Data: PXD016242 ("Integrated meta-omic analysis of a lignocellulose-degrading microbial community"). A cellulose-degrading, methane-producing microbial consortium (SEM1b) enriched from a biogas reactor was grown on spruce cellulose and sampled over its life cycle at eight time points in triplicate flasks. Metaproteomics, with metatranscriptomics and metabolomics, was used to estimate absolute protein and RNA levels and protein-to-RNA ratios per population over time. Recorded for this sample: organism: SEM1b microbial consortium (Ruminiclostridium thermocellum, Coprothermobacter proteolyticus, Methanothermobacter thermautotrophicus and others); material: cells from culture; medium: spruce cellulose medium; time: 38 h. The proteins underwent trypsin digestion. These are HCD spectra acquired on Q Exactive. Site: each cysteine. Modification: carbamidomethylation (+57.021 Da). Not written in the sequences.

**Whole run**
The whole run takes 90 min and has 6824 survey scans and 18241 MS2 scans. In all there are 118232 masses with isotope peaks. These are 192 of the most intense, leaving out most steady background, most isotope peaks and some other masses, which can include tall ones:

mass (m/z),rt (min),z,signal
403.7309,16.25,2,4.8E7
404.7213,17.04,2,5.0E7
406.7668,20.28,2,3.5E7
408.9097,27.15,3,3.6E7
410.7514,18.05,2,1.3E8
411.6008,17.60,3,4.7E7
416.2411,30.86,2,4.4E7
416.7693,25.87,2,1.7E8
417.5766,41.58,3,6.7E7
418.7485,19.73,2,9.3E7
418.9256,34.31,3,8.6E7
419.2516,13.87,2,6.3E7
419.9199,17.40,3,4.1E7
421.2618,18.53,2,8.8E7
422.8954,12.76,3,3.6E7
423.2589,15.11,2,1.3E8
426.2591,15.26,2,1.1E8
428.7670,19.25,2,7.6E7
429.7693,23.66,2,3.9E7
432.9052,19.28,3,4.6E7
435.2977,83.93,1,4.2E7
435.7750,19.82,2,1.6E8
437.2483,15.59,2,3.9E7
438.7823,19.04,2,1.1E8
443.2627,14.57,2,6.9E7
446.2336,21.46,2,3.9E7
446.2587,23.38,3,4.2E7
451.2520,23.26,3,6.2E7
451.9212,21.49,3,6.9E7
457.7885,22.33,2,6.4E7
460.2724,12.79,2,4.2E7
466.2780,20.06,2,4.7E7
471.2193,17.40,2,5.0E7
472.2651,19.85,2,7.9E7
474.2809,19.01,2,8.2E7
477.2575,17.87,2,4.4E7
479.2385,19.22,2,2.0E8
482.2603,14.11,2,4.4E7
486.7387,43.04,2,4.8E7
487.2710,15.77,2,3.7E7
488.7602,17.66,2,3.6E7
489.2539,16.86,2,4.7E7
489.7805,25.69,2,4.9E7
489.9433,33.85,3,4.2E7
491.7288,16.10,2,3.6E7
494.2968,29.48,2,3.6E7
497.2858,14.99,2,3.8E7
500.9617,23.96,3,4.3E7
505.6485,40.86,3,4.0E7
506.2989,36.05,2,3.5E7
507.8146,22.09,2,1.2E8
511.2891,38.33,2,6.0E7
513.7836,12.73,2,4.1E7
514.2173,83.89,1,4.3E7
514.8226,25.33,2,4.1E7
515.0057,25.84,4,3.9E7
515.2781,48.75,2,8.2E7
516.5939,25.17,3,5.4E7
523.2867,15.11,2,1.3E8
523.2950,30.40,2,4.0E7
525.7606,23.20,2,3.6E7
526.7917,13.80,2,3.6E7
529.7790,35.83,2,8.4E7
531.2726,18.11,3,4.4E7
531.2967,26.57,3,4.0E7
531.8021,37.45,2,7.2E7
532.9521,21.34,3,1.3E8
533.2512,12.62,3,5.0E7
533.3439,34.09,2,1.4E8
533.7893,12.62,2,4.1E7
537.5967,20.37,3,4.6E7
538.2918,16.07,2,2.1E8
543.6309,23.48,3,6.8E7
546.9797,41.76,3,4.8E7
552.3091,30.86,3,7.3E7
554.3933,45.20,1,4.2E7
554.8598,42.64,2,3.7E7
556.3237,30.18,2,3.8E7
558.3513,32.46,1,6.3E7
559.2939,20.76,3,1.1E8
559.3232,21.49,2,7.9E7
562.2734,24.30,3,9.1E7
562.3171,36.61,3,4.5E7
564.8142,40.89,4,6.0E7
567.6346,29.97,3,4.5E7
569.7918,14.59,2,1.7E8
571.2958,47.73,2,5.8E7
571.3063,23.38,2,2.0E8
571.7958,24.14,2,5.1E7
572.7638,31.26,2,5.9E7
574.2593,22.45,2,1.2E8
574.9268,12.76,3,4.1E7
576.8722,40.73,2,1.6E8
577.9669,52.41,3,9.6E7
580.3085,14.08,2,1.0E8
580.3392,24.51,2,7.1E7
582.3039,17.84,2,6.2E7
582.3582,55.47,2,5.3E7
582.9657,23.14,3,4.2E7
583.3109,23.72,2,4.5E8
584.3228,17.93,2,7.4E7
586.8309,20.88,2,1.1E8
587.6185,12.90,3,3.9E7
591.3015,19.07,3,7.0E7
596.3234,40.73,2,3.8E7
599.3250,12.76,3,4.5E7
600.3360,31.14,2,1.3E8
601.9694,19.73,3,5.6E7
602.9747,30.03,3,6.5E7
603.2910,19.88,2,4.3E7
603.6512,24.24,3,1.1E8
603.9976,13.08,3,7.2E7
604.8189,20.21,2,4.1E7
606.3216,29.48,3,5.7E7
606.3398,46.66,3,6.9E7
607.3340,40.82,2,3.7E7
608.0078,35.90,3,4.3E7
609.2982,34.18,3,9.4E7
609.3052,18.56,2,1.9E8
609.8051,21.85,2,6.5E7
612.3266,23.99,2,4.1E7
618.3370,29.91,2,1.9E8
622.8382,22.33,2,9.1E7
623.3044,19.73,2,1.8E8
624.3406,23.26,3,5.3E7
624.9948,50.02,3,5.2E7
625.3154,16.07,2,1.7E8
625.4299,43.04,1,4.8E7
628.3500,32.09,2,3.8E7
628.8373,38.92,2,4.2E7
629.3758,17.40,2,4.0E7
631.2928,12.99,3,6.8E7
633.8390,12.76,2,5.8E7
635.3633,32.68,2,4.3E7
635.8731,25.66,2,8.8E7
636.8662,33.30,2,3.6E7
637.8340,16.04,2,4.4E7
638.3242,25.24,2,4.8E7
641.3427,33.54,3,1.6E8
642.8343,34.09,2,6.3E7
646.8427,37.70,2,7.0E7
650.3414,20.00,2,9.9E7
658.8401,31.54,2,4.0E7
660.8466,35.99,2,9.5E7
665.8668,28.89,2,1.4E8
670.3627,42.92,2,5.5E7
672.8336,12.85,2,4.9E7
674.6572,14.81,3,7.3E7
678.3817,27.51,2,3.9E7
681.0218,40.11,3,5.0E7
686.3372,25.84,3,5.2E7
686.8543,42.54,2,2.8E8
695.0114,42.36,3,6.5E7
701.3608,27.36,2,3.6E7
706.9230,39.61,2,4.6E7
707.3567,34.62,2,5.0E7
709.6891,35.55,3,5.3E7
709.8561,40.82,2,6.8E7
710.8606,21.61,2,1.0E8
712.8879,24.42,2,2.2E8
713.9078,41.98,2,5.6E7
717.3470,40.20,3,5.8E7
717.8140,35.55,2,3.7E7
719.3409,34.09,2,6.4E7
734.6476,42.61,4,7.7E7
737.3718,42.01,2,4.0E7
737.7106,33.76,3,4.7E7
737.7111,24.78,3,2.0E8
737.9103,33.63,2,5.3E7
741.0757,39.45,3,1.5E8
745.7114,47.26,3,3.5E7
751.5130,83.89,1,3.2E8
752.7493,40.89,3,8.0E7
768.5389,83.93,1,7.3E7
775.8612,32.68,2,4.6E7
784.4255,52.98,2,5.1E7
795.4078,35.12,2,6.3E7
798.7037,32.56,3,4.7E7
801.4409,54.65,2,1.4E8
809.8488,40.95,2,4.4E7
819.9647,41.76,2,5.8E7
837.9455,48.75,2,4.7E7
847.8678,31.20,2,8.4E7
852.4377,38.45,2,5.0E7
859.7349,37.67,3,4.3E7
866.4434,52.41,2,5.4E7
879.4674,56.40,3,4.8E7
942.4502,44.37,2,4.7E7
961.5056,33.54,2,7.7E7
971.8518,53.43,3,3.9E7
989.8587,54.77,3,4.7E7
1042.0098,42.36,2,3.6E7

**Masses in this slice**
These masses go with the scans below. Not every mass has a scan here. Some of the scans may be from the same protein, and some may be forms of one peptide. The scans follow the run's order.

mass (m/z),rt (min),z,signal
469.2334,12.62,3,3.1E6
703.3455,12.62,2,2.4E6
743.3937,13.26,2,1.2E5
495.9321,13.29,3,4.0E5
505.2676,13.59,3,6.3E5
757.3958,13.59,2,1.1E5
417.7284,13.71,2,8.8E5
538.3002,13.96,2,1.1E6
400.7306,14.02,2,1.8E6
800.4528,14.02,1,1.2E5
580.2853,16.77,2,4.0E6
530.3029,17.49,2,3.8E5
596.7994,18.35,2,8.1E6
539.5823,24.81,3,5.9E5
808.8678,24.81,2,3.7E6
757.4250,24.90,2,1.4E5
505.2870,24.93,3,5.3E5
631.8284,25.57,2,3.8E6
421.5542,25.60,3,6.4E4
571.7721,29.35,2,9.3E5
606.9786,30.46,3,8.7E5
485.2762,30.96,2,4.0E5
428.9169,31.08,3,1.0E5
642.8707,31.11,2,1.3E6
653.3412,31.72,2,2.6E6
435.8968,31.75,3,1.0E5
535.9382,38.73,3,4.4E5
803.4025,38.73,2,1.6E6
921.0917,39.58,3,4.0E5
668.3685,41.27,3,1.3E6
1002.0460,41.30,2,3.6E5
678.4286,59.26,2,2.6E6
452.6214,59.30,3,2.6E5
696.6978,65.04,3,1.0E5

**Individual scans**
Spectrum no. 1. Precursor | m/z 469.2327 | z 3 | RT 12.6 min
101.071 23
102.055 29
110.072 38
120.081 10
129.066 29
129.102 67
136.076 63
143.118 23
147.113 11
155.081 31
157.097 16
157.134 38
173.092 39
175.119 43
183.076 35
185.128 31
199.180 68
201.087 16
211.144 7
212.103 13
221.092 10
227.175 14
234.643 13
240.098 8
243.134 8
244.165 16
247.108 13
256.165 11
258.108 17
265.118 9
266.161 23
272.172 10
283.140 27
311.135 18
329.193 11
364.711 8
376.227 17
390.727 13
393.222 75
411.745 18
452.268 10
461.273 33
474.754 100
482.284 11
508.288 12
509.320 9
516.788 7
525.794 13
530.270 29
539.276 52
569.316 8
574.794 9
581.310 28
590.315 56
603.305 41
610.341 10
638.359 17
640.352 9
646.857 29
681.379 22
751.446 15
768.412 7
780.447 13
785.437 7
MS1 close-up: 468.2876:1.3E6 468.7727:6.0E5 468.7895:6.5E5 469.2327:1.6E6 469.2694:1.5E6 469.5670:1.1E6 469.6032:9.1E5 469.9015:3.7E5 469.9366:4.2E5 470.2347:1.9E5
Peak assignments: 175.12 y1; 272.17 y2; 329.19 y6++; 364.71 y7++; 785.44 y8; 393.22 y8++; 474.75 y9++; 574.79 y11++; 603.31 y12++; 201.09 b2; 258.11 b3; 569.32 y5-NH3; 640.35 y6-NH3; 768.41 y8-NH3; 183.08 b2-H2O; 240.10 b3-H2O; 102.06 a1; 173.09 a2; 136.08 imm. Y
Best hit: EAGGE(+14.02)YGAATGRPR
Assignment confidence: uncertain
Source protein: Adenylosuccinate synthetase (purA, L7VQU9, Thermoclostridium stercorarium), if the peptide is right

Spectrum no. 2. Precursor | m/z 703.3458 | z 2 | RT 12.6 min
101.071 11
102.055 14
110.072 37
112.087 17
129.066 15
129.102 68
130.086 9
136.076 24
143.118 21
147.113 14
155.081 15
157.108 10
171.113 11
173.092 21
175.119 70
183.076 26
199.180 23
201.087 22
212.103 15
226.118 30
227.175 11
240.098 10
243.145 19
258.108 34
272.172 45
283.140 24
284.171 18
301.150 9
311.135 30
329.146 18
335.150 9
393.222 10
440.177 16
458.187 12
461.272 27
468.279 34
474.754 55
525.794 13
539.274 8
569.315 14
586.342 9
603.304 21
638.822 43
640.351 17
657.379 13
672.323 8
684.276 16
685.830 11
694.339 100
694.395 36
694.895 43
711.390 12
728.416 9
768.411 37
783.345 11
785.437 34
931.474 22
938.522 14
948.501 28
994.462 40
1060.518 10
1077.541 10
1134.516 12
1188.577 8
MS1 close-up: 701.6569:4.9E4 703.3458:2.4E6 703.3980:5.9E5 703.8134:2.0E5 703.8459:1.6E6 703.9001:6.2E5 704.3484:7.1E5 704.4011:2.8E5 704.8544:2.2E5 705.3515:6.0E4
Peak assignments: no ion series assigned
Best hit: no peptide assigned

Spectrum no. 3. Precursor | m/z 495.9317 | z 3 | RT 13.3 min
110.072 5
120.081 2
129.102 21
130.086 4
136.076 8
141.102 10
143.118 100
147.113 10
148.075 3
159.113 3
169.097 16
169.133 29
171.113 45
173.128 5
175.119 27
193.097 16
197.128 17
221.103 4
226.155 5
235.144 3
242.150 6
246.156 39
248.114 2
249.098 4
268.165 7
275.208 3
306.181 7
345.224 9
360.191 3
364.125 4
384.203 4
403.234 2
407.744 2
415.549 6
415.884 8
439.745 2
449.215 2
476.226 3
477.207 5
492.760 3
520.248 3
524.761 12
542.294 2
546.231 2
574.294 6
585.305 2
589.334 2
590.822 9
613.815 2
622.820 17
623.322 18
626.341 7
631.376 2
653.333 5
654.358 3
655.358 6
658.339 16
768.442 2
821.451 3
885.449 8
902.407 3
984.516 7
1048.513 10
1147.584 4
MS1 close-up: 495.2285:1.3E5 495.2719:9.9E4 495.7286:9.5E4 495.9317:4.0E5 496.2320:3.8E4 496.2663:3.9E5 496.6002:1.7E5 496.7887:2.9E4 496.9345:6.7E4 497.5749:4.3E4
Peak assignments: 147.11 y1; 275.21 y2; 585.31 y4; 885.45 y7; 1048.51 y8; 524.76 y8++; 1147.58 y9; 574.29 y9++; 622.82 y10++; 415.55 y10+++; 658.34 y11++; 171.11 b2; 242.15 b3; 129.10 y1-H2O; 130.09 y1-NH3; 821.45 y7-CH4SO; 984.52 y8-CH4SO; 492.76 y8-CH4SO++; 542.29 y9-CH4SO++; 590.82 y10-CH4SO++; 613.82 y10-H2O++; 626.34 y11-CH4SO++; 143.12 a2; 141.10 int AP-CO; 169.10 int AP; 169.13 int PV-CO; 197.13 int PV; 268.17 int APV; 360.19 int PVY; 136.08 imm. Y; 415.88 y10+++ iso1; 623.32 y10++ iso1
Best hit: GIAPVYGDKYM(+15.99)KK
Assignment confidence: secure
Source protein: Adenylosuccinate synthetase (purA, L7VQU9, Thermoclostridium stercorarium)

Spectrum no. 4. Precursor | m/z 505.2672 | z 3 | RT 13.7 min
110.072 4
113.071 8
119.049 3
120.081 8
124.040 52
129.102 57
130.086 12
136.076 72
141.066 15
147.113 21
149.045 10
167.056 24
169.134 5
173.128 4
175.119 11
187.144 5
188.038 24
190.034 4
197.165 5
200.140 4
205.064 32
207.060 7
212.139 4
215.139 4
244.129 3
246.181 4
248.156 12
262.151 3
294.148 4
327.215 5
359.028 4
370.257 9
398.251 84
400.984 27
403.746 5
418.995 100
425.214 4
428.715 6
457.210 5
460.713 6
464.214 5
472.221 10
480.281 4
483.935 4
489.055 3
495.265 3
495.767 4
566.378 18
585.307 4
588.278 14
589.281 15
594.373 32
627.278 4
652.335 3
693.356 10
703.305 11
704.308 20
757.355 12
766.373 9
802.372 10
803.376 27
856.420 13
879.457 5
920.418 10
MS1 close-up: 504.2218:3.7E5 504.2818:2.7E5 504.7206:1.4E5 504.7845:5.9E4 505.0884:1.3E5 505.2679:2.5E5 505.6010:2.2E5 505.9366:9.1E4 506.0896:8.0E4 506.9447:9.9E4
Peak assignments: 147.11 y1; 294.15 y2; 457.21 y3; 585.31 y4; 757.36 y6; 920.42 y7; 460.71 y7++; 327.22 b3; 398.25 b4; 248.16 b5++; 594.37 b6; 129.10 y1-H2O; 130.09 y1-NH3; 693.36 y6-CH4SO; 856.42 y7-CH4SO; 428.72 y7-CH4SO++; 370.26 a4; 566.38 a6; 483.94 parent-CH4SO+++; 464.21 int YGDK; 136.08 imm. Y
Best hit: RGIAPVYGDKYM(+15.99)K
Assignment confidence: secure
Source protein: Adenylosuccinate synthetase (purA, L7VQU9, Thermoclostridium stercorarium)

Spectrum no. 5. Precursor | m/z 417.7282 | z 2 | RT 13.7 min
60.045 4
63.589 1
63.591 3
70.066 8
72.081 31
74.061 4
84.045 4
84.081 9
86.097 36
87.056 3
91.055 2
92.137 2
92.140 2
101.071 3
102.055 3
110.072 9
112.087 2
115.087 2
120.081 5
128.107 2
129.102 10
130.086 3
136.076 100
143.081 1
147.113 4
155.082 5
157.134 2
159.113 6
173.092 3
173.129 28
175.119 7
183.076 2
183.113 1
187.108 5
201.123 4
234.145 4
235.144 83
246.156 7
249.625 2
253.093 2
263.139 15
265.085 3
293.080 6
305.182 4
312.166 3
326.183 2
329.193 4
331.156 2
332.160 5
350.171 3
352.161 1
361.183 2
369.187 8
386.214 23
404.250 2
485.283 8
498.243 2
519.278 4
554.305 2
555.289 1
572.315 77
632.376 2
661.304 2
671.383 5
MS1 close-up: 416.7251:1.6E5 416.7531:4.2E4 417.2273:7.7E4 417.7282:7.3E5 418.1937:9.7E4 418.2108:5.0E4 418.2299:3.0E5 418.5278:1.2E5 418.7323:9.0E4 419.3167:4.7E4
Peak assignments: 175.12 y1; 329.19 y3; 386.21 y4; 485.28 y5; 572.32 y6; 671.38 y7; 263.14 b2; 350.17 b3; 312.17 y3-NH3; 369.19 y4-NH3; 554.31 y6-H2O; 555.29 y6-NH3; 332.16 b3-H2O; 235.14 a2; 155.08 int GP; 159.11 int VS-CO; 187.11 int VS; 60.05 imm. S; 70.07 imm. P; 72.08 imm. V; 112.09 imm. R-NH3; 136.08 imm. Y
Best hit: YVSVGPGR
Assignment confidence: secure
Source protein: Adenylosuccinate synthetase (purA, L7VQU9, Thermoclostridium stercorarium)

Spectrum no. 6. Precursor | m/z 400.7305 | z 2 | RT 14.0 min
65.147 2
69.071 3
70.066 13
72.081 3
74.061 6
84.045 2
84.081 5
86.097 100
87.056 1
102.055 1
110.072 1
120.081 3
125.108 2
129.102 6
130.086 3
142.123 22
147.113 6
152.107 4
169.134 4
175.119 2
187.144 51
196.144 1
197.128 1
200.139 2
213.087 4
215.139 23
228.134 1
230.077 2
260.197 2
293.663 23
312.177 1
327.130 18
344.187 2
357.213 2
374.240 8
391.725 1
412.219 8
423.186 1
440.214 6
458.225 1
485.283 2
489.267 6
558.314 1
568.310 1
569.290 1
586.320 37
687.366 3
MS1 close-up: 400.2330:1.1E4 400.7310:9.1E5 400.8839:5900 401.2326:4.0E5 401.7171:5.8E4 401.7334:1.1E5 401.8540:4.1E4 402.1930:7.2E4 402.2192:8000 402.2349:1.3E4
Peak assignments: 147.11 y1; 260.20 y2; 374.24 y3; 489.27 y4; 586.32 y5; 293.66 y5++; 687.37 y6; 344.19 y6++; 215.14 b2; 129.10 y1-H2O; 130.09 y1-NH3; 357.21 y3-NH3; 568.31 y5-H2O; 569.29 y5-NH3; 197.13 b2-H2O; 187.14 a2; 391.73 parent-H2O++; 200.14 int NL-CO; 213.09 int PD; 228.13 int NL; 230.08 int DN; 327.13 int PDN; 440.21 int PDNL; 70.07 imm. P; 74.06 imm. T; 84.08 imm. K-NH3; 86.10 imm. L/I; 87.06 imm. N
Best hit: ITPDNLK
Assignment confidence: secure
Source protein: Adenylosuccinate synthetase (purA, L7VQU9, Thermoclostridium stercorarium)

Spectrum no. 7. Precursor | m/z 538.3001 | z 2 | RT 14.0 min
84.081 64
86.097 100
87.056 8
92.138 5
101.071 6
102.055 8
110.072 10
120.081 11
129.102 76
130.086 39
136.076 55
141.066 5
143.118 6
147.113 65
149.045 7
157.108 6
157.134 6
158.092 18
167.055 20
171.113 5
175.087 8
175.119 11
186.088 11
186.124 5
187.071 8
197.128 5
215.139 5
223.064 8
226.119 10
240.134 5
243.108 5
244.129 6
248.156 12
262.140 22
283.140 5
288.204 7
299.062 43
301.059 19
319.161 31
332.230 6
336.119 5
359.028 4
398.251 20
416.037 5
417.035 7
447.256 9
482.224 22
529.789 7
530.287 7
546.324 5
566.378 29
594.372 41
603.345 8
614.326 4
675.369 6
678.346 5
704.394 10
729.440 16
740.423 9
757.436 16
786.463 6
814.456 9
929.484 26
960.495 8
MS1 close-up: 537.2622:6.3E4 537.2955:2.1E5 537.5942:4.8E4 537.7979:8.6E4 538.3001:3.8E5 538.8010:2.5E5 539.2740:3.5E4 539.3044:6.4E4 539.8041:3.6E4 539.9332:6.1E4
Relative to scan 4, this peptide measures about 438.19 Da lighter. Shared peaks include that scan's b4, b5++, b6 and y1. Shifted by that mass: that scan's y6 to 319.16 (y3 here), y7 to 482.22 (y4 here).
Peak assignments: 147.11 y1; 262.14 y2; 319.16 y3; 482.22 y4; 678.35 y6; 398.25 b4; 248.16 b5++; 594.37 b6; 757.44 b7; 814.46 b8; 929.48 b9; 129.10 y1-H2O; 130.09 y1-NH3; 244.13 y2-H2O; 566.38 a6; 729.44 a7; 786.46 a8; 529.79 parent-NH3++; 143.12 int GI-CO; 171.11 int GI; 197.13 int PV; 336.12 int YGD; 84.08 imm. K-NH3; 86.10 imm. L/I; 136.08 imm. Y; 530.29 parent-NH3++ iso1
Best hit: RGIAPVYGDK
Assignment confidence: secure
Source protein: Adenylosuccinate synthetase (purA, L7VQU9, Thermoclostridium stercorarium)

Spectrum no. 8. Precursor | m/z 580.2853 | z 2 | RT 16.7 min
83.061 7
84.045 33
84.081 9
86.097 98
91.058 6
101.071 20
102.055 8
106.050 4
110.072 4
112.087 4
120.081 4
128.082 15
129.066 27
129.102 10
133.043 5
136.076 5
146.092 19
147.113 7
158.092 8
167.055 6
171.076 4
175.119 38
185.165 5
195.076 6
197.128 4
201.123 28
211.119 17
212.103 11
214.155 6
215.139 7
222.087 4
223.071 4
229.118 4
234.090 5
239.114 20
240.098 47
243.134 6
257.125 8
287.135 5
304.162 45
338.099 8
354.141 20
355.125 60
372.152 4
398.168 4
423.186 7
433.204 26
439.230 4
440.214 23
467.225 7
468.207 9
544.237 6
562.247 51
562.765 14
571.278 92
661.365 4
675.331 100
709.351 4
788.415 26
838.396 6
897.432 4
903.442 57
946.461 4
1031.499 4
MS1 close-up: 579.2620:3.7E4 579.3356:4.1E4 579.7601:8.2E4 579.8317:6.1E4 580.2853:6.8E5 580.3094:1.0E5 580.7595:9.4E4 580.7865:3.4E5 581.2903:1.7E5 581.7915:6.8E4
Peak assignments: 175.12 y1; 304.16 y2; 433.20 y3; 562.25 y4; 675.33 y5; 788.42 y6; 903.44 y7; 1031.50 y8; 257.13 b2; 372.15 b3; 158.09 y1-NH3; 287.14 y2-NH3; 544.24 y4-H2O; 239.11 b2-H2O; 240.10 b2-NH3; 354.14 b3-H2O; 355.13 b3-NH3; 467.23 b4-H2O; 468.21 b4-NH3; 709.35 b6-H2O; 838.40 b7-H2O; 101.07 a1; 571.28 parent-H2O++; 201.12 int DI-CO; 215.14 int LE-CO; 229.12 int DI; 243.13 int LE; 84.05 imm. E-H2O; 86.10 imm. L/I; 102.06 imm. E; 112.09 imm. R-NH3
Best hit: QQDILEEER
Assignment confidence: secure
Source protein: Adenylosuccinate synthetase (purA, L7VQU9, Thermoclostridium stercorarium)

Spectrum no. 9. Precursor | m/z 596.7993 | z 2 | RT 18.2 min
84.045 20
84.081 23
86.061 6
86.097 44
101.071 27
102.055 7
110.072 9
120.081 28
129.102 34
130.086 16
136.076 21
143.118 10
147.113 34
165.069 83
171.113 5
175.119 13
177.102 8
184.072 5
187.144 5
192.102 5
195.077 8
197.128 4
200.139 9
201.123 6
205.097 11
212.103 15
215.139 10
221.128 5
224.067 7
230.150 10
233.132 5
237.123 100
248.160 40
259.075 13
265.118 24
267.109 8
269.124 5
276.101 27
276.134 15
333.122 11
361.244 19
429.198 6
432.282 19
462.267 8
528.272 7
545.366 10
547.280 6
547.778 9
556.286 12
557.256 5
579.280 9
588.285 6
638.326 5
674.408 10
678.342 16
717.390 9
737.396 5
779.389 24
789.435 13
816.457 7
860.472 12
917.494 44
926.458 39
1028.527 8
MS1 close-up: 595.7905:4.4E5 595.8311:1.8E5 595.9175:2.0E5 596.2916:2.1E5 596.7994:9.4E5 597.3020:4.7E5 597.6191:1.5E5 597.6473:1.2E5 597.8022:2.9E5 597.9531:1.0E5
Peak assignments: 147.11 y1; 248.16 y2; 361.24 y3; 432.28 y4; 545.37 y5; 674.41 y6; 789.44 y7; 860.47 y8; 917.49 y9; 276.10 b2; 333.12 b3; 129.10 y1-H2O; 130.09 y1-NH3; 230.15 y2-H2O; 1028.53 y10-NH3; 212.10 b2-CH4SO; 259.08 b2-NH3; 269.12 b3-CH4SO; 588.29 parent-NH3++; 429.20 int ADEI; 84.05 imm. E-H2O; 84.08 imm. K-NH3; 86.10 imm. L/I; 101.07 imm. Q; 102.06 imm. E
Best hit: M(+15.99)QGADEIALTK
Assignment confidence: secure
Source protein: Adenylosuccinate synthetase (purA, L7VQU9, Thermoclostridium stercorarium)

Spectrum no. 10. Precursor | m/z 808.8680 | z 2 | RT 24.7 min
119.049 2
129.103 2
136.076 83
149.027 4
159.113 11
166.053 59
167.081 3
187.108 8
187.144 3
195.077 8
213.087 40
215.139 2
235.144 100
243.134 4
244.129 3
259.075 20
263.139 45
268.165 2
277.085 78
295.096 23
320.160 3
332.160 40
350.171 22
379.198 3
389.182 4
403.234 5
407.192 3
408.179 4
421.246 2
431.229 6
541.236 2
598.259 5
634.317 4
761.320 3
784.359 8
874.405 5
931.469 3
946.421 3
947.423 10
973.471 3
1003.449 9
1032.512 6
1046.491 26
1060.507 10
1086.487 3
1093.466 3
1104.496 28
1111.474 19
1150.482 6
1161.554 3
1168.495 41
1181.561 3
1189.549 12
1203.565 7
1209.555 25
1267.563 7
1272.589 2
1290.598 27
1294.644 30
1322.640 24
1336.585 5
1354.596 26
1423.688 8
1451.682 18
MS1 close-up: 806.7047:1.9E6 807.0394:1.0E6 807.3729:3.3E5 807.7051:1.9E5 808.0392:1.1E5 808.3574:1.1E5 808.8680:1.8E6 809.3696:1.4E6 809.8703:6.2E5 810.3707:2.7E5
Against scan 5, this peptide measures about 782.28 Da heavier. Shared peaks include scan 5's b2 and b3. Moved by the same mass: scan 5's y3 to 1111.47 (y9 here), y4 to 1168.50 (y10 here), y5 to 1267.56 (y11 here), y6 to 1354.60 (y12 here).
Peak assignments: 166.05 y1; 295.10 y2; 408.18 y3; 1111.47 y9; 1168.50 y10; 1267.56 y11; 1354.60 y12; 263.14 b2; 350.17 b3; 931.47 b9; 1046.49 b10; 1209.56 b11; 1322.64 b12; 1451.68 b13; 277.09 y2-H2O; 1093.47 y9-H2O; 1104.50 y10-CH4SO; 1150.48 y10-H2O; 1203.57 y11-CH4SO; 1290.60 y12-CH4SO; 1336.59 y12-H2O; 332.16 b3-H2O; 431.23 b4-H2O; 235.14 a2; 1181.56 a11; 1294.64 a12; 1423.69 a13; 159.11 int VS-CO; 187.11 int VS; 215.14 int IE-CO; 243.13 int IE; 244.13 int SVG; 541.24 int PGRDD; 136.08 imm. Y
Best hit: YVSVGPGRDDYIEM(+15.99)
Assignment confidence: secure
Source protein: Adenylosuccinate synthetase (purA, L7VQU9, Thermoclostridium stercorarium)

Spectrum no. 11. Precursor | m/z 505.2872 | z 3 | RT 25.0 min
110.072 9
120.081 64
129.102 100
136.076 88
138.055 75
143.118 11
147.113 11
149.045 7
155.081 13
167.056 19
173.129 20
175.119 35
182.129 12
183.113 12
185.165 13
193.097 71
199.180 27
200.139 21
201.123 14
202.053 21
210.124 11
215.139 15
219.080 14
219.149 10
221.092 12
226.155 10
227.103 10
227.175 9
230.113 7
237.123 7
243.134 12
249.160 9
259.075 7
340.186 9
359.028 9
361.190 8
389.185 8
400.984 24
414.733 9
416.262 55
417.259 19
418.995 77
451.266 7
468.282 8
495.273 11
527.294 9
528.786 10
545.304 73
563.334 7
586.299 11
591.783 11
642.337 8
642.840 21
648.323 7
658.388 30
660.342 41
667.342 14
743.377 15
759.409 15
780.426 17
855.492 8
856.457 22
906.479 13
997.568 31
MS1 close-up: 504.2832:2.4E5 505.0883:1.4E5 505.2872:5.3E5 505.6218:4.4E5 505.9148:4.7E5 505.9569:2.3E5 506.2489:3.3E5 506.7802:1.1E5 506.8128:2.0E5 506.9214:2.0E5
Peak assignments: 175.12 y1; 416.26 y4; 545.30 y5; 658.39 y6; 997.57 y9; 563.33 y10++; 219.08 b2; 389.19 b4; 743.38 b7; 856.46 b8; 527.29 y5-H2O; 155.08 b2-CH4SO; 361.19 a4; 340.19 int PEI; 468.28 int IKPE
Best hit: AM(+15.99)GIKPEIIEGAIR
Assignment confidence: secure
Source protein: cysteine desulfurase (Cthe_1064, A3DEB7, Acetivibrio thermocellus)

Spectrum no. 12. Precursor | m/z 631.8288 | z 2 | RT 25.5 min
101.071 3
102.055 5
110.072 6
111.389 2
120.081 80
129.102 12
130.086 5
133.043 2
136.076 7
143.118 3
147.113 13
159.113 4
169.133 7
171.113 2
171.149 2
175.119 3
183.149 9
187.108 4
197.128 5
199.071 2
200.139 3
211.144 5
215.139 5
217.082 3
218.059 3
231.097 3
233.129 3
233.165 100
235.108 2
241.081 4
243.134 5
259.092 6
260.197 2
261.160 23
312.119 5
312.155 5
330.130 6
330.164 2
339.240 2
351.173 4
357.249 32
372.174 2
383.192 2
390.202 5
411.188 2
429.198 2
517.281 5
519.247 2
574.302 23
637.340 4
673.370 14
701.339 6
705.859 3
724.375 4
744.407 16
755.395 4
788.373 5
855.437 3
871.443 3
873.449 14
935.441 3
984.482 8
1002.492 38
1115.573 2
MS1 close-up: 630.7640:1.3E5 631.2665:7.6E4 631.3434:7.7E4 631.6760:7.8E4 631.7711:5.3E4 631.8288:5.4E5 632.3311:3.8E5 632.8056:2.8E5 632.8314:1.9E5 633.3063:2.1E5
Peak assignments: 147.11 y1; 260.20 y2; 357.25 y3; 517.28 y4; 574.30 y5; 673.37 y6; 744.41 y7; 873.45 y8; 1002.49 y9; 1115.57 y10; 261.16 b2; 390.20 b3; 519.25 b4; 129.10 y1-H2O; 130.09 y1-NH3; 339.24 y3-H2O; 855.44 y8-H2O; 984.48 y9-H2O; 233.17 a2; 143.12 int AV-CO; 171.11 int AV; 183.15 int PI-CO; 211.14 int PI; 215.14 int IE-CO; 218.06 int GC; 231.10 int EE-CO; 241.08 int EE-H2O; 243.13 int IE; 259.09 int EE; 312.12 int EEA-H2O; 330.13 int EEA; 372.17 int IEE; 429.20 int EEAV; 102.06 imm. E; 120.08 imm. F; 133.04 imm. C(cam)
Best hit: FIEEAVGCPIK
Assignment confidence: secure
Source protein: Adenylosuccinate synthetase (purA, L7VQU9, Thermoclostridium stercorarium)

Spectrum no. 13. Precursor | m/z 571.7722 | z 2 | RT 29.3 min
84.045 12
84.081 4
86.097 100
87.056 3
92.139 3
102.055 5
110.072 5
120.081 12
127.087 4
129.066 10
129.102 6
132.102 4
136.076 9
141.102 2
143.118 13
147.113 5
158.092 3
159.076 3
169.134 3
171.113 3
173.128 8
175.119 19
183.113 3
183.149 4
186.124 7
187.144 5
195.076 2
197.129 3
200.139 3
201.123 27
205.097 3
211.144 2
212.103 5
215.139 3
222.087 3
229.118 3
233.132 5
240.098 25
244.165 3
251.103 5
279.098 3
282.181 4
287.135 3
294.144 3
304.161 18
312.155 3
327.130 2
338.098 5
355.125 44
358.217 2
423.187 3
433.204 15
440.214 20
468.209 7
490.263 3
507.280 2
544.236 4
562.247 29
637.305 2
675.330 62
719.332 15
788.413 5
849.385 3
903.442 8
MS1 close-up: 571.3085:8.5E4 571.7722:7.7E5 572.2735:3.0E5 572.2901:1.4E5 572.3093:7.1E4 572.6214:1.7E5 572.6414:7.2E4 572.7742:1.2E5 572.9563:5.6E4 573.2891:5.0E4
Against scan 8, this peptide measures about 17.03 Da lighter. The peaks in common include scan 8's y1, y2, y3, y4, y5, y6 and y7. Shifted by that mass: scan 8's b2 to 240.10, b3 to 355.13.
Peak assignments: 175.12 y1; 304.16 y2; 433.20 y3; 562.25 y4; 675.33 y5; 788.41 y6; 903.44 y7; 240.10 b2; 355.13 b3; 468.21 b4; 158.09 y1-NH3; 287.14 y2-NH3; 544.24 y4-H2O; 222.09 b2-H2O; 338.10 b3-NH3; 84.05 a1; 212.10 a2; 327.13 a3; 440.21 a4; 201.12 int DI-CO; 229.12 int DI; 86.10 imm. L/I; 102.06 imm. E
Best hit: (-17.03)-QQDILEEER
Assignment confidence: secure
Source protein: Adenylosuccinate synthetase (purA, L7VQU9, Thermoclostridium stercorarium)

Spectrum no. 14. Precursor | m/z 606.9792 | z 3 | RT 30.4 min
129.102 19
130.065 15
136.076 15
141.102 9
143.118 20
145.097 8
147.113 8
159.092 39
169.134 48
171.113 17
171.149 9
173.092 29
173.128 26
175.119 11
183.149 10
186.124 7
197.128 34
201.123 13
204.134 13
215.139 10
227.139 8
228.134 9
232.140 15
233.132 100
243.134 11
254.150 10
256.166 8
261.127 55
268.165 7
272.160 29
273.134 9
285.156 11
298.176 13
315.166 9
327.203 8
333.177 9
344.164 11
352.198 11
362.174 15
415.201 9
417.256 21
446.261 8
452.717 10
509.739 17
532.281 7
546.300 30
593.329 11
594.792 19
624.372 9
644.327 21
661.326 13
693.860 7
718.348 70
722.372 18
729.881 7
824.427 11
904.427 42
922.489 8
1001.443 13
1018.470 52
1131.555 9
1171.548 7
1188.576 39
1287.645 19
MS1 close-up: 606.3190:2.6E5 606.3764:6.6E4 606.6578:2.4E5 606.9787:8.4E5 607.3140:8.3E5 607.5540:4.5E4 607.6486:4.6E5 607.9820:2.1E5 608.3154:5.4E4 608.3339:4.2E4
Peak assignments: 175.12 y1; 232.14 y2; 417.26 y4; 546.30 y5; 661.33 y6; 718.35 y7; 904.43 y8; 452.72 y8++; 1018.47 y9; 509.74 y9++; 1131.56 y10; 1188.58 y11; 594.79 y11++; 1287.65 y12; 644.33 y12++; 693.86 y13++; 261.13 b2; 362.17 b3; 532.28 b5; 1001.44 y9-NH3; 1171.55 y11-NH3; 197.13 b2-CH4SO; 298.18 b3-CH4SO; 344.16 b3-H2O; 415.20 b4-H2O; 624.37 b7-CH4SO; 233.13 a2; 143.12 int AV-CO; 145.10 int TA-CO; 171.11 int AV; 173.09 int TA; 186.12 int GK; 228.13 int IN; 254.15 int TAV-H2O; 256.17 int VVG; 272.16 int TAV; 285.16 int GIN; 315.17 int EGK; 327.20 int AVVG; 159.09 imm. W
Best hit: M(+15.99)LTAVVGINWGDEGKGR
Assignment confidence: secure
Source protein: Adenylosuccinate synthetase (purA, L7VQU9, Thermoclostridium stercorarium)
Probable second peptide in the scan: ITHISTGGGASLEFLEGK, charge 3, m/z 606.32; its peaks: 147.11 y1; 204.13 y2; 215.14 b2; 333.18 y3; 352.20 b3; 446.26 y4; 593.33 y5; 722.37 y6; 824.43 b9; 922.49 y8

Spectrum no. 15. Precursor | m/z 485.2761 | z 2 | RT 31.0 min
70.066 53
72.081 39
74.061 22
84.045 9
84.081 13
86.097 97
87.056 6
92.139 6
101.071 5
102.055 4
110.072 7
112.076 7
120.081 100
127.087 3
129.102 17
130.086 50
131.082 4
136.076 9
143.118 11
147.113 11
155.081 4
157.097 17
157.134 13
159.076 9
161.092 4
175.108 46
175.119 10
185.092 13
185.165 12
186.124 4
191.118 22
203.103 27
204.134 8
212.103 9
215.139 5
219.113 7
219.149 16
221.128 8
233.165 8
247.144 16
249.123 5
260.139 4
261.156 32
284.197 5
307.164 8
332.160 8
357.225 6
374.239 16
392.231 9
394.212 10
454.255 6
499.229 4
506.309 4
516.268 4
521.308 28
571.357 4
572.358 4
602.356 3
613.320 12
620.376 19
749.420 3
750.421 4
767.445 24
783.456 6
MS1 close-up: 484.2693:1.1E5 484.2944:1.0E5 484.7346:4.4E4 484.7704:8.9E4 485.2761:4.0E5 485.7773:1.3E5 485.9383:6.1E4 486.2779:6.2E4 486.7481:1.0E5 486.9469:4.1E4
Peak assignments: 147.11 y1; 204.13 y2; 261.16 y3; 374.24 y4; 521.31 y5; 620.38 y6; 767.45 y7; 203.10 b2; 129.10 y1-H2O; 130.09 y1-NH3; 186.12 y2-H2O; 750.42 y7-NH3; 185.09 b2-H2O; 332.16 b3-H2O; 74.06 a1; 175.11 a2; 219.15 int FV-CO; 221.13 int TF-CO; 247.14 int FV; 249.12 int TF; 394.21 int FVF; 72.08 imm. V; 84.08 imm. K-NH3; 86.10 imm. L/I; 120.08 imm. F
Best hit: TTFVFIGGK
Assignment confidence: secure
Source protein: Putative arsenical pump-driving ATPase (MTH_1511, O27555, Methanothermobacter thermautotrophicus)

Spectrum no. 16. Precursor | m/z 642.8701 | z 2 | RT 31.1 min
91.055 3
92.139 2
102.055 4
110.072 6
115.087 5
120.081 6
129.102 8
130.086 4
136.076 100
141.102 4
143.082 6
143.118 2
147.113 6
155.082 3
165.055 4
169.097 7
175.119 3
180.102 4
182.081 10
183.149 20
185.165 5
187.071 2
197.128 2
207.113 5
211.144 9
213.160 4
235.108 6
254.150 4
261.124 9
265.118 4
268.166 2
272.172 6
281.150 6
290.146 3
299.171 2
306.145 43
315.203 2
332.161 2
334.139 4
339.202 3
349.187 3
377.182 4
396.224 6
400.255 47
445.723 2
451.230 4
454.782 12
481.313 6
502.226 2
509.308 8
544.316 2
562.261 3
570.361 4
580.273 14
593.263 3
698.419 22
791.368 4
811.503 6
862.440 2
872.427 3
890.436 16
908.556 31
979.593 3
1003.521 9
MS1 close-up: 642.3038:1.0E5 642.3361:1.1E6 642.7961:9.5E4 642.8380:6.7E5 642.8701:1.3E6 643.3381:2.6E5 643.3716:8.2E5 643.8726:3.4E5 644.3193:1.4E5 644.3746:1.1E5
Peak assignments: 147.11 y1; 400.26 y4; 570.36 y6; 698.42 y8; 811.50 y9; 908.56 y10; 454.78 y10++; 979.59 y11; 143.08 b2; 306.15 b3; 377.18 b4; 129.10 y1-H2O; 130.09 y1-NH3; 115.09 a2; 349.19 a4; 141.10 int AP-CO; 155.08 int PG; 169.10 int AP; 183.15 int PI-CO; 207.11 int AY-CO; 211.14 int PI; 235.11 int AY; 254.15 int PGV; 268.17 int PIG; 299.17 int IGAG; 332.16 int YAP; 339.20 int APIG; 396.22 int PIGAG; 509.31 int PIGAGI; 136.08 imm. Y
Best hit: AAYAPIGAGIPGVK
Assignment confidence: secure
Source protein: Adenylosuccinate synthetase (purA, L7VQU9, Thermoclostridium stercorarium)

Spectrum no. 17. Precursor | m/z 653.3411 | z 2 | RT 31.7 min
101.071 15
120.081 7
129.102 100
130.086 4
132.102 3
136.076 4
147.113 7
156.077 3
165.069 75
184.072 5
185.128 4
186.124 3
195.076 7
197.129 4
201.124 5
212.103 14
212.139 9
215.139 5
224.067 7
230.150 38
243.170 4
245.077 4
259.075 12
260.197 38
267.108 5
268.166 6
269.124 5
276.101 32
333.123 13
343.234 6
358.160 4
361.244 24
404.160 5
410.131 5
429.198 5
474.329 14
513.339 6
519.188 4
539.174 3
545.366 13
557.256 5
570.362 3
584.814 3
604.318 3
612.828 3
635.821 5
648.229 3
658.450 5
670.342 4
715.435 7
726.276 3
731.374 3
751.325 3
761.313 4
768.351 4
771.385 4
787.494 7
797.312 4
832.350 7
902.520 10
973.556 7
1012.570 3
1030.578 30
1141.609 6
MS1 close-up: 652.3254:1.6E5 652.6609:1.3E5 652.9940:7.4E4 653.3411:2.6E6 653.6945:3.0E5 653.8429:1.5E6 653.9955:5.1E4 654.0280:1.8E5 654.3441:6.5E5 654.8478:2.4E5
Relative to scan 9, the neutral mass is about 113.08 Da heavier. Recurring here: scan 9's b2 and b3. Moved by the same mass: scan 9's y1 to 260.20 (y2 here), y2 to 361.24 (y3 here), y3 to 474.33 (y4 here), y4 to 545.37 (y5 here), y5 to 658.45 (y6 here).
Peak assignments: 132.10 y1; 260.20 y2; 361.24 y3; 474.33 y4; 545.37 y5; 658.45 y6; 787.49 y7; 902.52 y8; 973.56 y9; 1030.58 y10; 276.10 b2; 333.12 b3; 404.16 b4; 519.19 b5; 648.23 b6; 761.31 b7; 832.35 b8; 243.17 y2-NH3; 343.23 y3-H2O; 1012.57 y10-H2O; 1141.61 y11-NH3; 212.10 b2-CH4SO; 259.08 b2-NH3; 269.12 b3-CH4SO; 768.35 b8-CH4SO; 358.16 int DEI; 429.20 int ADEI; 101.07 imm. Q
Best hit: M(+15.99)QGADEIALTKL
Assignment confidence: secure
Source protein: Adenylosuccinate synthetase (purA, L7VQU9, Thermoclostridium stercorarium)

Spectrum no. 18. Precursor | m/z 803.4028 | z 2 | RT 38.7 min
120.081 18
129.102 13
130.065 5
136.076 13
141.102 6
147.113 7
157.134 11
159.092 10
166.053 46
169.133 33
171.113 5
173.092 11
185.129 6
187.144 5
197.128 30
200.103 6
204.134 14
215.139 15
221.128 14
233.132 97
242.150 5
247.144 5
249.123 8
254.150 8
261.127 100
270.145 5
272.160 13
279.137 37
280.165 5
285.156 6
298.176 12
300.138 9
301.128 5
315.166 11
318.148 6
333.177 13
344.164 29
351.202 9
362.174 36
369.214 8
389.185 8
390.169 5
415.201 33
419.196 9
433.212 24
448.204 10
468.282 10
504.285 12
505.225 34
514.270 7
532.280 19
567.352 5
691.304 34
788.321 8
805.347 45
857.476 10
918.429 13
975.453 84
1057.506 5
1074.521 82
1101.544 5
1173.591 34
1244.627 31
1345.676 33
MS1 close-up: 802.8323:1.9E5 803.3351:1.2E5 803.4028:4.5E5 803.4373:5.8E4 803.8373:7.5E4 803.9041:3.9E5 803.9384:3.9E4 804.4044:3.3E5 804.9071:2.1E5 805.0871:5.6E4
Relative to scan 14, this peptide measures about 213.12 Da lighter. Shared peaks include that scan's b2, b3 and b5. Moved by the same mass: scan 14's y4 to 204.13 (y2 here), y5 to 333.18 (y3 here), y6 to 448.20 (y4 here), y7 to 505.23 (y5 here), y8 to 691.30 (y6 here).
Peak assignments: 147.11 y1; 204.13 y2; 333.18 y3; 448.20 y4; 505.23 y5; 691.30 y6; 805.35 y7; 918.43 y8; 975.45 y9; 1074.52 y10; 1173.59 y11; 1244.63 y12; 1345.68 y13; 261.13 b2; 362.17 b3; 433.21 b4; 532.28 b5; 129.10 y1-H2O; 315.17 y3-H2O; 788.32 y7-NH3; 197.13 b2-CH4SO; 298.18 b3-CH4SO; 344.16 b3-H2O; 369.21 b4-CH4SO; 415.20 b4-H2O; 468.28 b5-CH4SO; 514.27 b5-H2O; 567.35 b6-CH4SO; 233.13 a2; 504.29 a5; 171.11 int AV; 173.09 int TA; 187.14 int LT-CO; 215.14 int LT; 254.15 int TAV-H2O; 272.16 int TAV; 285.16 int GIN; 301.13 int NW; 159.09 imm. W
Best hit: M(+15.99)LTAVVGINWGDEGK
Assignment confidence: secure
Source protein: Adenylosuccinate synthetase (purA, L7VQU9, Thermoclostridium stercorarium)

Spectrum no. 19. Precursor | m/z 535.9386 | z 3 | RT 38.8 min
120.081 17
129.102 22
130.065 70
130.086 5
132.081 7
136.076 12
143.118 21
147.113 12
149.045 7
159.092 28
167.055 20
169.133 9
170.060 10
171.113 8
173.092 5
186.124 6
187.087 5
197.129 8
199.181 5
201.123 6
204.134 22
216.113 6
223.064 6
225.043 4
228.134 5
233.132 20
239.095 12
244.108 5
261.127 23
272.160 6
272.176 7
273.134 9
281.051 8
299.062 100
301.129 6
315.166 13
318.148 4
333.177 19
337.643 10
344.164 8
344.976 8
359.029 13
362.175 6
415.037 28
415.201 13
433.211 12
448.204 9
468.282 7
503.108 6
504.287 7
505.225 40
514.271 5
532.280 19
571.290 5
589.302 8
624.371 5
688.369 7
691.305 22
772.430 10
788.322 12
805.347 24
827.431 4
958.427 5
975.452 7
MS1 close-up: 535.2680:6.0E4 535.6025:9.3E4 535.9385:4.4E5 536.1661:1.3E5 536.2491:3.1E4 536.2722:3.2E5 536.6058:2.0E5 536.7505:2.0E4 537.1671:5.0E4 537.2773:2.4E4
The same neutral mass as scan 18, at another charge and at about the same time. Recurring here: scan 18's y1, y2, y3, y4, y5, y6, y7 and y9.
Peak assignments: 147.11 y1; 204.13 y2; 333.18 y3; 448.20 y4; 505.23 y5; 691.31 y6; 805.35 y7; 975.45 y9; 261.13 b2; 362.18 b3; 433.21 b4; 532.28 b5; 688.37 b7; 129.10 y1-H2O; 130.09 y1-NH3; 186.12 y2-H2O; 315.17 y3-H2O; 244.11 y5-H2O++; 337.64 y6-NH3++; 788.32 y7-NH3; 958.43 y9-NH3; 197.13 b2-CH4SO; 344.16 b3-H2O; 415.20 b4-H2O; 468.28 b5-CH4SO; 514.27 b5-H2O; 624.37 b7-CH4SO; 233.13 a2; 504.29 a5; 143.12 int AV-CO; 171.11 int AV; 173.09 int TA; 228.13 int IN; 272.16 int TAV; 273.13 int NW-CO; 301.13 int NW; 159.09 imm. W
Best hit: M(+15.99)LTAVVGINWGDEGK
Assignment confidence: secure
Source protein: Adenylosuccinate synthetase (purA, L7VQU9, Thermoclostridium stercorarium)

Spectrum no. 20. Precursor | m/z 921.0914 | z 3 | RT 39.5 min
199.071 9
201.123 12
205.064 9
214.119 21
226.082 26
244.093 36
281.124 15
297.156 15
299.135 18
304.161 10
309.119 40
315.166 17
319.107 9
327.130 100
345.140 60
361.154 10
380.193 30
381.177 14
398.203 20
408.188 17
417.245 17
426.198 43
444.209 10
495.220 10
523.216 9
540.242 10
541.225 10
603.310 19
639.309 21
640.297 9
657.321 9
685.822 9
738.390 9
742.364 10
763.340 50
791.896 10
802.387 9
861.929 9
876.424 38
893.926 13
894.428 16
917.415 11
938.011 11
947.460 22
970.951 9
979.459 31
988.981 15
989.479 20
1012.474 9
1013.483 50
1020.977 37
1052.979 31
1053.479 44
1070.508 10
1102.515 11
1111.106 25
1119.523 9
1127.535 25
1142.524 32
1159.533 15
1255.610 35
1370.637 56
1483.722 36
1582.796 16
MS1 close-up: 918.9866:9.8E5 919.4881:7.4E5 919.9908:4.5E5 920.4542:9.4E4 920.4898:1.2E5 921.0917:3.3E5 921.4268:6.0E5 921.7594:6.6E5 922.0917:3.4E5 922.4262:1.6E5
Peak assignments: 304.16 y2; 417.25 y3; 603.31 y5; 763.34 y6; 876.42 y7; 1013.48 y8; 1142.52 y9; 1255.61 y10; 1370.64 y11; 685.82 y11++; 1483.72 y12; 742.36 y12++; 1582.80 y13; 791.90 y13++; 893.93 y15++; 979.46 y17++; 1052.98 y18++; 1102.52 y19++; 1159.53 y20++; 244.09 b2; 345.14 b3; 444.21 b4; 657.32 b6; 861.93 y15-CH4SO++; 947.46 y17-CH4SO++; 970.95 y17-NH3++; 1020.98 y18-CH4SO++; 1070.51 y19-CH4SO++; 1127.54 y20-CH4SO++; 226.08 b2-H2O; 327.13 b3-H2O; 426.20 b4-H2O; 540.24 b5-H2O; 541.23 b5-NH3; 639.31 b6-H2O; 640.30 b6-NH3; 201.12 int TV; 205.06 int M(+15.99)G; 214.12 int VN; 297.16 int NTV-H2O; 315.17 int NTV; 319.11 int M(+15.99)GN; 361.15 int NVM(+15.99); 380.19 int IEH; 495.22 int DIEH; 894.43 y15++ iso1; 1053.48 y18++ iso1
Best hit: ENTVNVM(+15.99)GNGM(+15.99)VIDIEHLCGEIER
Assignment confidence: secure
Source protein: Adenylosuccinate synthetase (purA, L7VQU9, Thermoclostridium stercorarium)

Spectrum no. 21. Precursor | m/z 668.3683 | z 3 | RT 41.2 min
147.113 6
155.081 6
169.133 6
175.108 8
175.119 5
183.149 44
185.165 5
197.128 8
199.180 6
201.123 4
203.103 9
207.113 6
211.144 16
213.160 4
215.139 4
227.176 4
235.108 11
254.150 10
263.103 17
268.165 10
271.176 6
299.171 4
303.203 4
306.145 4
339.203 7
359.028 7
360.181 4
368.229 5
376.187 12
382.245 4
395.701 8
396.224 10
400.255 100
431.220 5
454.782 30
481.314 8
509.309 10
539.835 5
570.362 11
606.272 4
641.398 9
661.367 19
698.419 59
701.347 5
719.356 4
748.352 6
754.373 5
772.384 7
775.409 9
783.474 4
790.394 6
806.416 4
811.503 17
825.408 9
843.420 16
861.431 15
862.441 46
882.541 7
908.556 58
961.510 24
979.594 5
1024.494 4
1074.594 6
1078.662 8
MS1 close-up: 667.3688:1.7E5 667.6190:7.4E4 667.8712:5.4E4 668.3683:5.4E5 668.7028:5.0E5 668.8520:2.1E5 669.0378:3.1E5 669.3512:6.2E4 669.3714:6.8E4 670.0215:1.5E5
Relative to scan 16, the neutral mass is about 718.36 Da heavier. The peaks in common include that scan's y1, y4, y6, y8, y9, y10, y10++ and y11. Moved by the same mass: scan 16's b2 to 861.43 (b9 here), b3 to 1024.49 (b10 here).
Peak assignments: 147.11 y1; 303.20 y3; 400.26 y4; 570.36 y6; 641.40 y7; 698.42 y8; 811.50 y9; 908.56 y10; 454.78 y10++; 979.59 y11; 203.10 b2; 606.27 b6; 719.36 b7; 790.39 b8; 861.43 b9; 1024.49 b10; 382.25 y4-H2O; 701.35 b7-H2O; 772.38 b8-H2O; 843.42 b9-H2O; 175.11 a2; 155.08 int PG; 183.15 int PI-CO; 197.13 int TL-H2O; 207.11 int AY-CO; 211.14 int PI; 215.14 int TL; 235.11 int AY; 254.15 int PGV; 268.17 int PIG; 299.17 int IGAG; 306.15 int AAY; 339.20 int APIG; 396.22 int PIGAG; 509.31 int PIGAGI
Best hit: TTSSQTLAAYAPIGAGIPGVK
Assignment confidence: secure
Source protein: Adenylosuccinate synthetase (purA, L7VQU9, Thermoclostridium stercorarium)

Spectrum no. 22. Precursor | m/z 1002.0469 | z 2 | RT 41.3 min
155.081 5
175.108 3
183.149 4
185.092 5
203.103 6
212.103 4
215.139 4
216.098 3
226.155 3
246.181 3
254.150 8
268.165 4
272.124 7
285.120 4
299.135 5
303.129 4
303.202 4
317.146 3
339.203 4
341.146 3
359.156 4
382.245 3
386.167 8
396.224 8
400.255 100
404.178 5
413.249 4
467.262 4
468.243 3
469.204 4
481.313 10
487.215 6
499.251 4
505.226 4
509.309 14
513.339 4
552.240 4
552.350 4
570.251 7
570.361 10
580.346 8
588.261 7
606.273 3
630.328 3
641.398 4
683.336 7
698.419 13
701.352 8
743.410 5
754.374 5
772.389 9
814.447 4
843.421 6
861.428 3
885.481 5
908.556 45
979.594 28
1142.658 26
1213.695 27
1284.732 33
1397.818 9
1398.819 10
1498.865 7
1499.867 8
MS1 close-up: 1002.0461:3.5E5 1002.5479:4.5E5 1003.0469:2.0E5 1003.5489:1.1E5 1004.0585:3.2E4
The same neutral mass as scan 21, at another charge and at about the same time. The peaks in common include that scan's b9, y3, y4, y6, y7, y8, y10 and y11.
Peak assignments: 246.18 y2; 303.20 y3; 400.26 y4; 513.34 y5; 570.36 y6; 641.40 y7; 698.42 y8; 908.56 y10; 979.59 y11; 1142.66 y12; 1213.70 y13; 1284.73 y14; 1397.82 y15; 1498.87 y16; 203.10 b2; 505.23 b5; 606.27 b6; 861.43 b9; 382.25 y4-H2O; 185.09 b2-H2O; 272.12 b3-H2O; 359.16 b4-H2O; 487.22 b5-H2O; 588.26 b6-H2O; 701.35 b7-H2O; 772.39 b8-H2O; 843.42 b9-H2O; 175.11 a2; 155.08 int PG; 215.14 int TL; 216.10 int SQ; 254.15 int PGV; 268.17 int PIG; 285.12 int SSQ-H2O; 299.14 int SQT-H2O; 303.13 int SSQ; 317.15 int SQT; 339.20 int APIG; 396.22 int PIGAG; 404.18 int TSSQ; 509.31 int PIGAGI; 1398.82 y15 iso1; 1499.87 y16 iso1
Best hit: TTSSQTLAAYAPIGAGIPGVK
Assignment confidence: secure
Source protein: Adenylosuccinate synthetase (purA, L7VQU9, Thermoclostridium stercorarium)

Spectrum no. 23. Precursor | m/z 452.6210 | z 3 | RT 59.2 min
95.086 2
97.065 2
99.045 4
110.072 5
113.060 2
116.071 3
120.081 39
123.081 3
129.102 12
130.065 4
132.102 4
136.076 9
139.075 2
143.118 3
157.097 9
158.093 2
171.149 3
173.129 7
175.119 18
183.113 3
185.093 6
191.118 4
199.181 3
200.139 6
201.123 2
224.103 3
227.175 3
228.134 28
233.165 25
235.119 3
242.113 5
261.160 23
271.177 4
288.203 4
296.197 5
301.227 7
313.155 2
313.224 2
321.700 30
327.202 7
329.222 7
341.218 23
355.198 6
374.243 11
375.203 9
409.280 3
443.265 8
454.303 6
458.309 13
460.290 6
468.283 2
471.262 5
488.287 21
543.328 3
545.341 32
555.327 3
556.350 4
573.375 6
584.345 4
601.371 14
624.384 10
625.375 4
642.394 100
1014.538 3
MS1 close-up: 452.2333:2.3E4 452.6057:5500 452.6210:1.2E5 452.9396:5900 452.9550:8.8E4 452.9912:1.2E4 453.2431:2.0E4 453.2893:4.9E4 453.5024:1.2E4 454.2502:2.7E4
Peak assignments: 175.12 y1; 288.20 y2; 458.31 y4; 545.34 y5; 642.39 y6; 321.70 y6++; 261.16 b2; 374.24 b3; 488.29 b4; 601.37 b5; 158.09 y1-NH3; 271.18 y2-NH3; 624.38 y6-H2O; 471.26 b4-NH3; 584.35 b5-NH3; 233.17 a2; 460.29 a4; 573.38 a5; 157.10 int PS-CO; 185.09 int PS; 199.18 int IL-CO; 200.14 int LN-CO; 224.10 int PSG-H2O; 227.18 int IL; 228.13 int LN; 242.11 int PSG; 341.22 int ILN; 355.20 int LPSG; 454.30 int ILNL; 468.28 int PSGIL; 120.08 imm. F
Best hit: FILNLLPSGILR
Assignment confidence: secure
Source protein: Adenylosuccinate synthetase (purA, L7VQU9, Thermoclostridium stercorarium)

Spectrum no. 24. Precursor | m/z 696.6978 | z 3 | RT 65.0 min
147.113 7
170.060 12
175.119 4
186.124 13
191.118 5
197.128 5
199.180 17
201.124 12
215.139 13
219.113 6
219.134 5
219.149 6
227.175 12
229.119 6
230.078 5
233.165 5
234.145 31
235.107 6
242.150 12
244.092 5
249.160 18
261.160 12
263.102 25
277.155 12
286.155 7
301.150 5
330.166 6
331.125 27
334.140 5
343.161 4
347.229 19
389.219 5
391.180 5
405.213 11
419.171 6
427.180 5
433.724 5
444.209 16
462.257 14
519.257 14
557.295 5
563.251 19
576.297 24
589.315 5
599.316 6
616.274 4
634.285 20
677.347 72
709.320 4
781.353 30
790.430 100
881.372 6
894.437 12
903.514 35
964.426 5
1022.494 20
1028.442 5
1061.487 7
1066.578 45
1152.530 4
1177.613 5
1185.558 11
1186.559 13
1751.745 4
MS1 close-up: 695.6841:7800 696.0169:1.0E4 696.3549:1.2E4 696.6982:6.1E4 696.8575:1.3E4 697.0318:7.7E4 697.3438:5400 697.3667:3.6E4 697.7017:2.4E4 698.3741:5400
Peak assignments: no ion series assigned
Best hit: no reliable match

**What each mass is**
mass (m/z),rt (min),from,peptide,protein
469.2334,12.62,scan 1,EAGGE(+14.02)YGAATGRPR (uncertain),"purA, if the peptide is right"
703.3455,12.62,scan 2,unknown,-
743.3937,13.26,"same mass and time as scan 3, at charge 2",GIAPVYGDKYM(+15.99)KK,purA
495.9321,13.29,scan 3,GIAPVYGDKYM(+15.99)KK,purA
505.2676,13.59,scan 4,RGIAPVYGDKYM(+15.99)K,purA
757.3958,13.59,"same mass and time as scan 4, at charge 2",RGIAPVYGDKYM(+15.99)K,purA
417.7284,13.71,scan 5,YVSVGPGR,purA
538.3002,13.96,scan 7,RGIAPVYGDK,purA
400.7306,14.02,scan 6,ITPDNLK,purA
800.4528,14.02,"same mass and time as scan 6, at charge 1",ITPDNLK,purA
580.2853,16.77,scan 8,QQDILEEER,purA
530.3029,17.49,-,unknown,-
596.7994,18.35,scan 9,M(+15.99)QGADEIALTK,purA
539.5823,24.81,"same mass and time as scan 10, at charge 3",YVSVGPGRDDYIEM(+15.99),purA
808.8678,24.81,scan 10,YVSVGPGRDDYIEM(+15.99),purA
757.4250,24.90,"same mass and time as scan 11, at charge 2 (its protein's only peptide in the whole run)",AM(+15.99)GIKPEIIEGAIR,cysteine desulfurase (A3DEB7) (rests on one peptide)
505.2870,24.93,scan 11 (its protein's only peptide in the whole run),AM(+15.99)GIKPEIIEGAIR,cysteine desulfurase (A3DEB7) (rests on one peptide)
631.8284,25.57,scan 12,FIEEAVGCPIK,purA
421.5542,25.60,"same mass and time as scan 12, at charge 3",FIEEAVGCPIK,purA
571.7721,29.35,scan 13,(-17.03)-QQDILEEER,purA
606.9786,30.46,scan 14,M(+15.99)LTAVVGINWGDEGKGR,purA
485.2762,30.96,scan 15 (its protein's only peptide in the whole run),TTFVFIGGK,MTH_1511 (rests on one peptide)
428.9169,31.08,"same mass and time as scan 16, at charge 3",AAYAPIGAGIPGVK,purA
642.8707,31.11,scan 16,AAYAPIGAGIPGVK,purA
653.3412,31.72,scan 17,M(+15.99)QGADEIALTKL,purA
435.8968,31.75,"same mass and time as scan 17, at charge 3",M(+15.99)QGADEIALTKL,purA
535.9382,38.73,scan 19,M(+15.99)LTAVVGINWGDEGK,purA
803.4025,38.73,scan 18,M(+15.99)LTAVVGINWGDEGK,purA
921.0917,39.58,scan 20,ENTVNVM(+15.99)GNGM(+15.99)VIDIEHLCGEIER,purA
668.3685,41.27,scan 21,TTSSQTLAAYAPIGAGIPGVK,purA
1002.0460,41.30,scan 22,TTSSQTLAAYAPIGAGIPGVK,purA
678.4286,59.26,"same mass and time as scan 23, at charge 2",FILNLLPSGILR,purA
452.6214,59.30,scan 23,FILNLLPSGILR,purA
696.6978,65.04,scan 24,unknown,-

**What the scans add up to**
- Scans 3, 4, 5, 6, 7, 8, 9, 10, 12, 13, 14, 16, 17, 18, 19, 20, 21, 22 and 23: 16 peptides of Adenylosuccinate synthetase (purA, L7VQU9, Thermoclostridium stercorarium). These scans cover residues 1-17, 49-84, 92-98, 112-120, 131-144, 236-256, 319-330 and 397-421 of its 421 residues. Scan 1 may belong here too.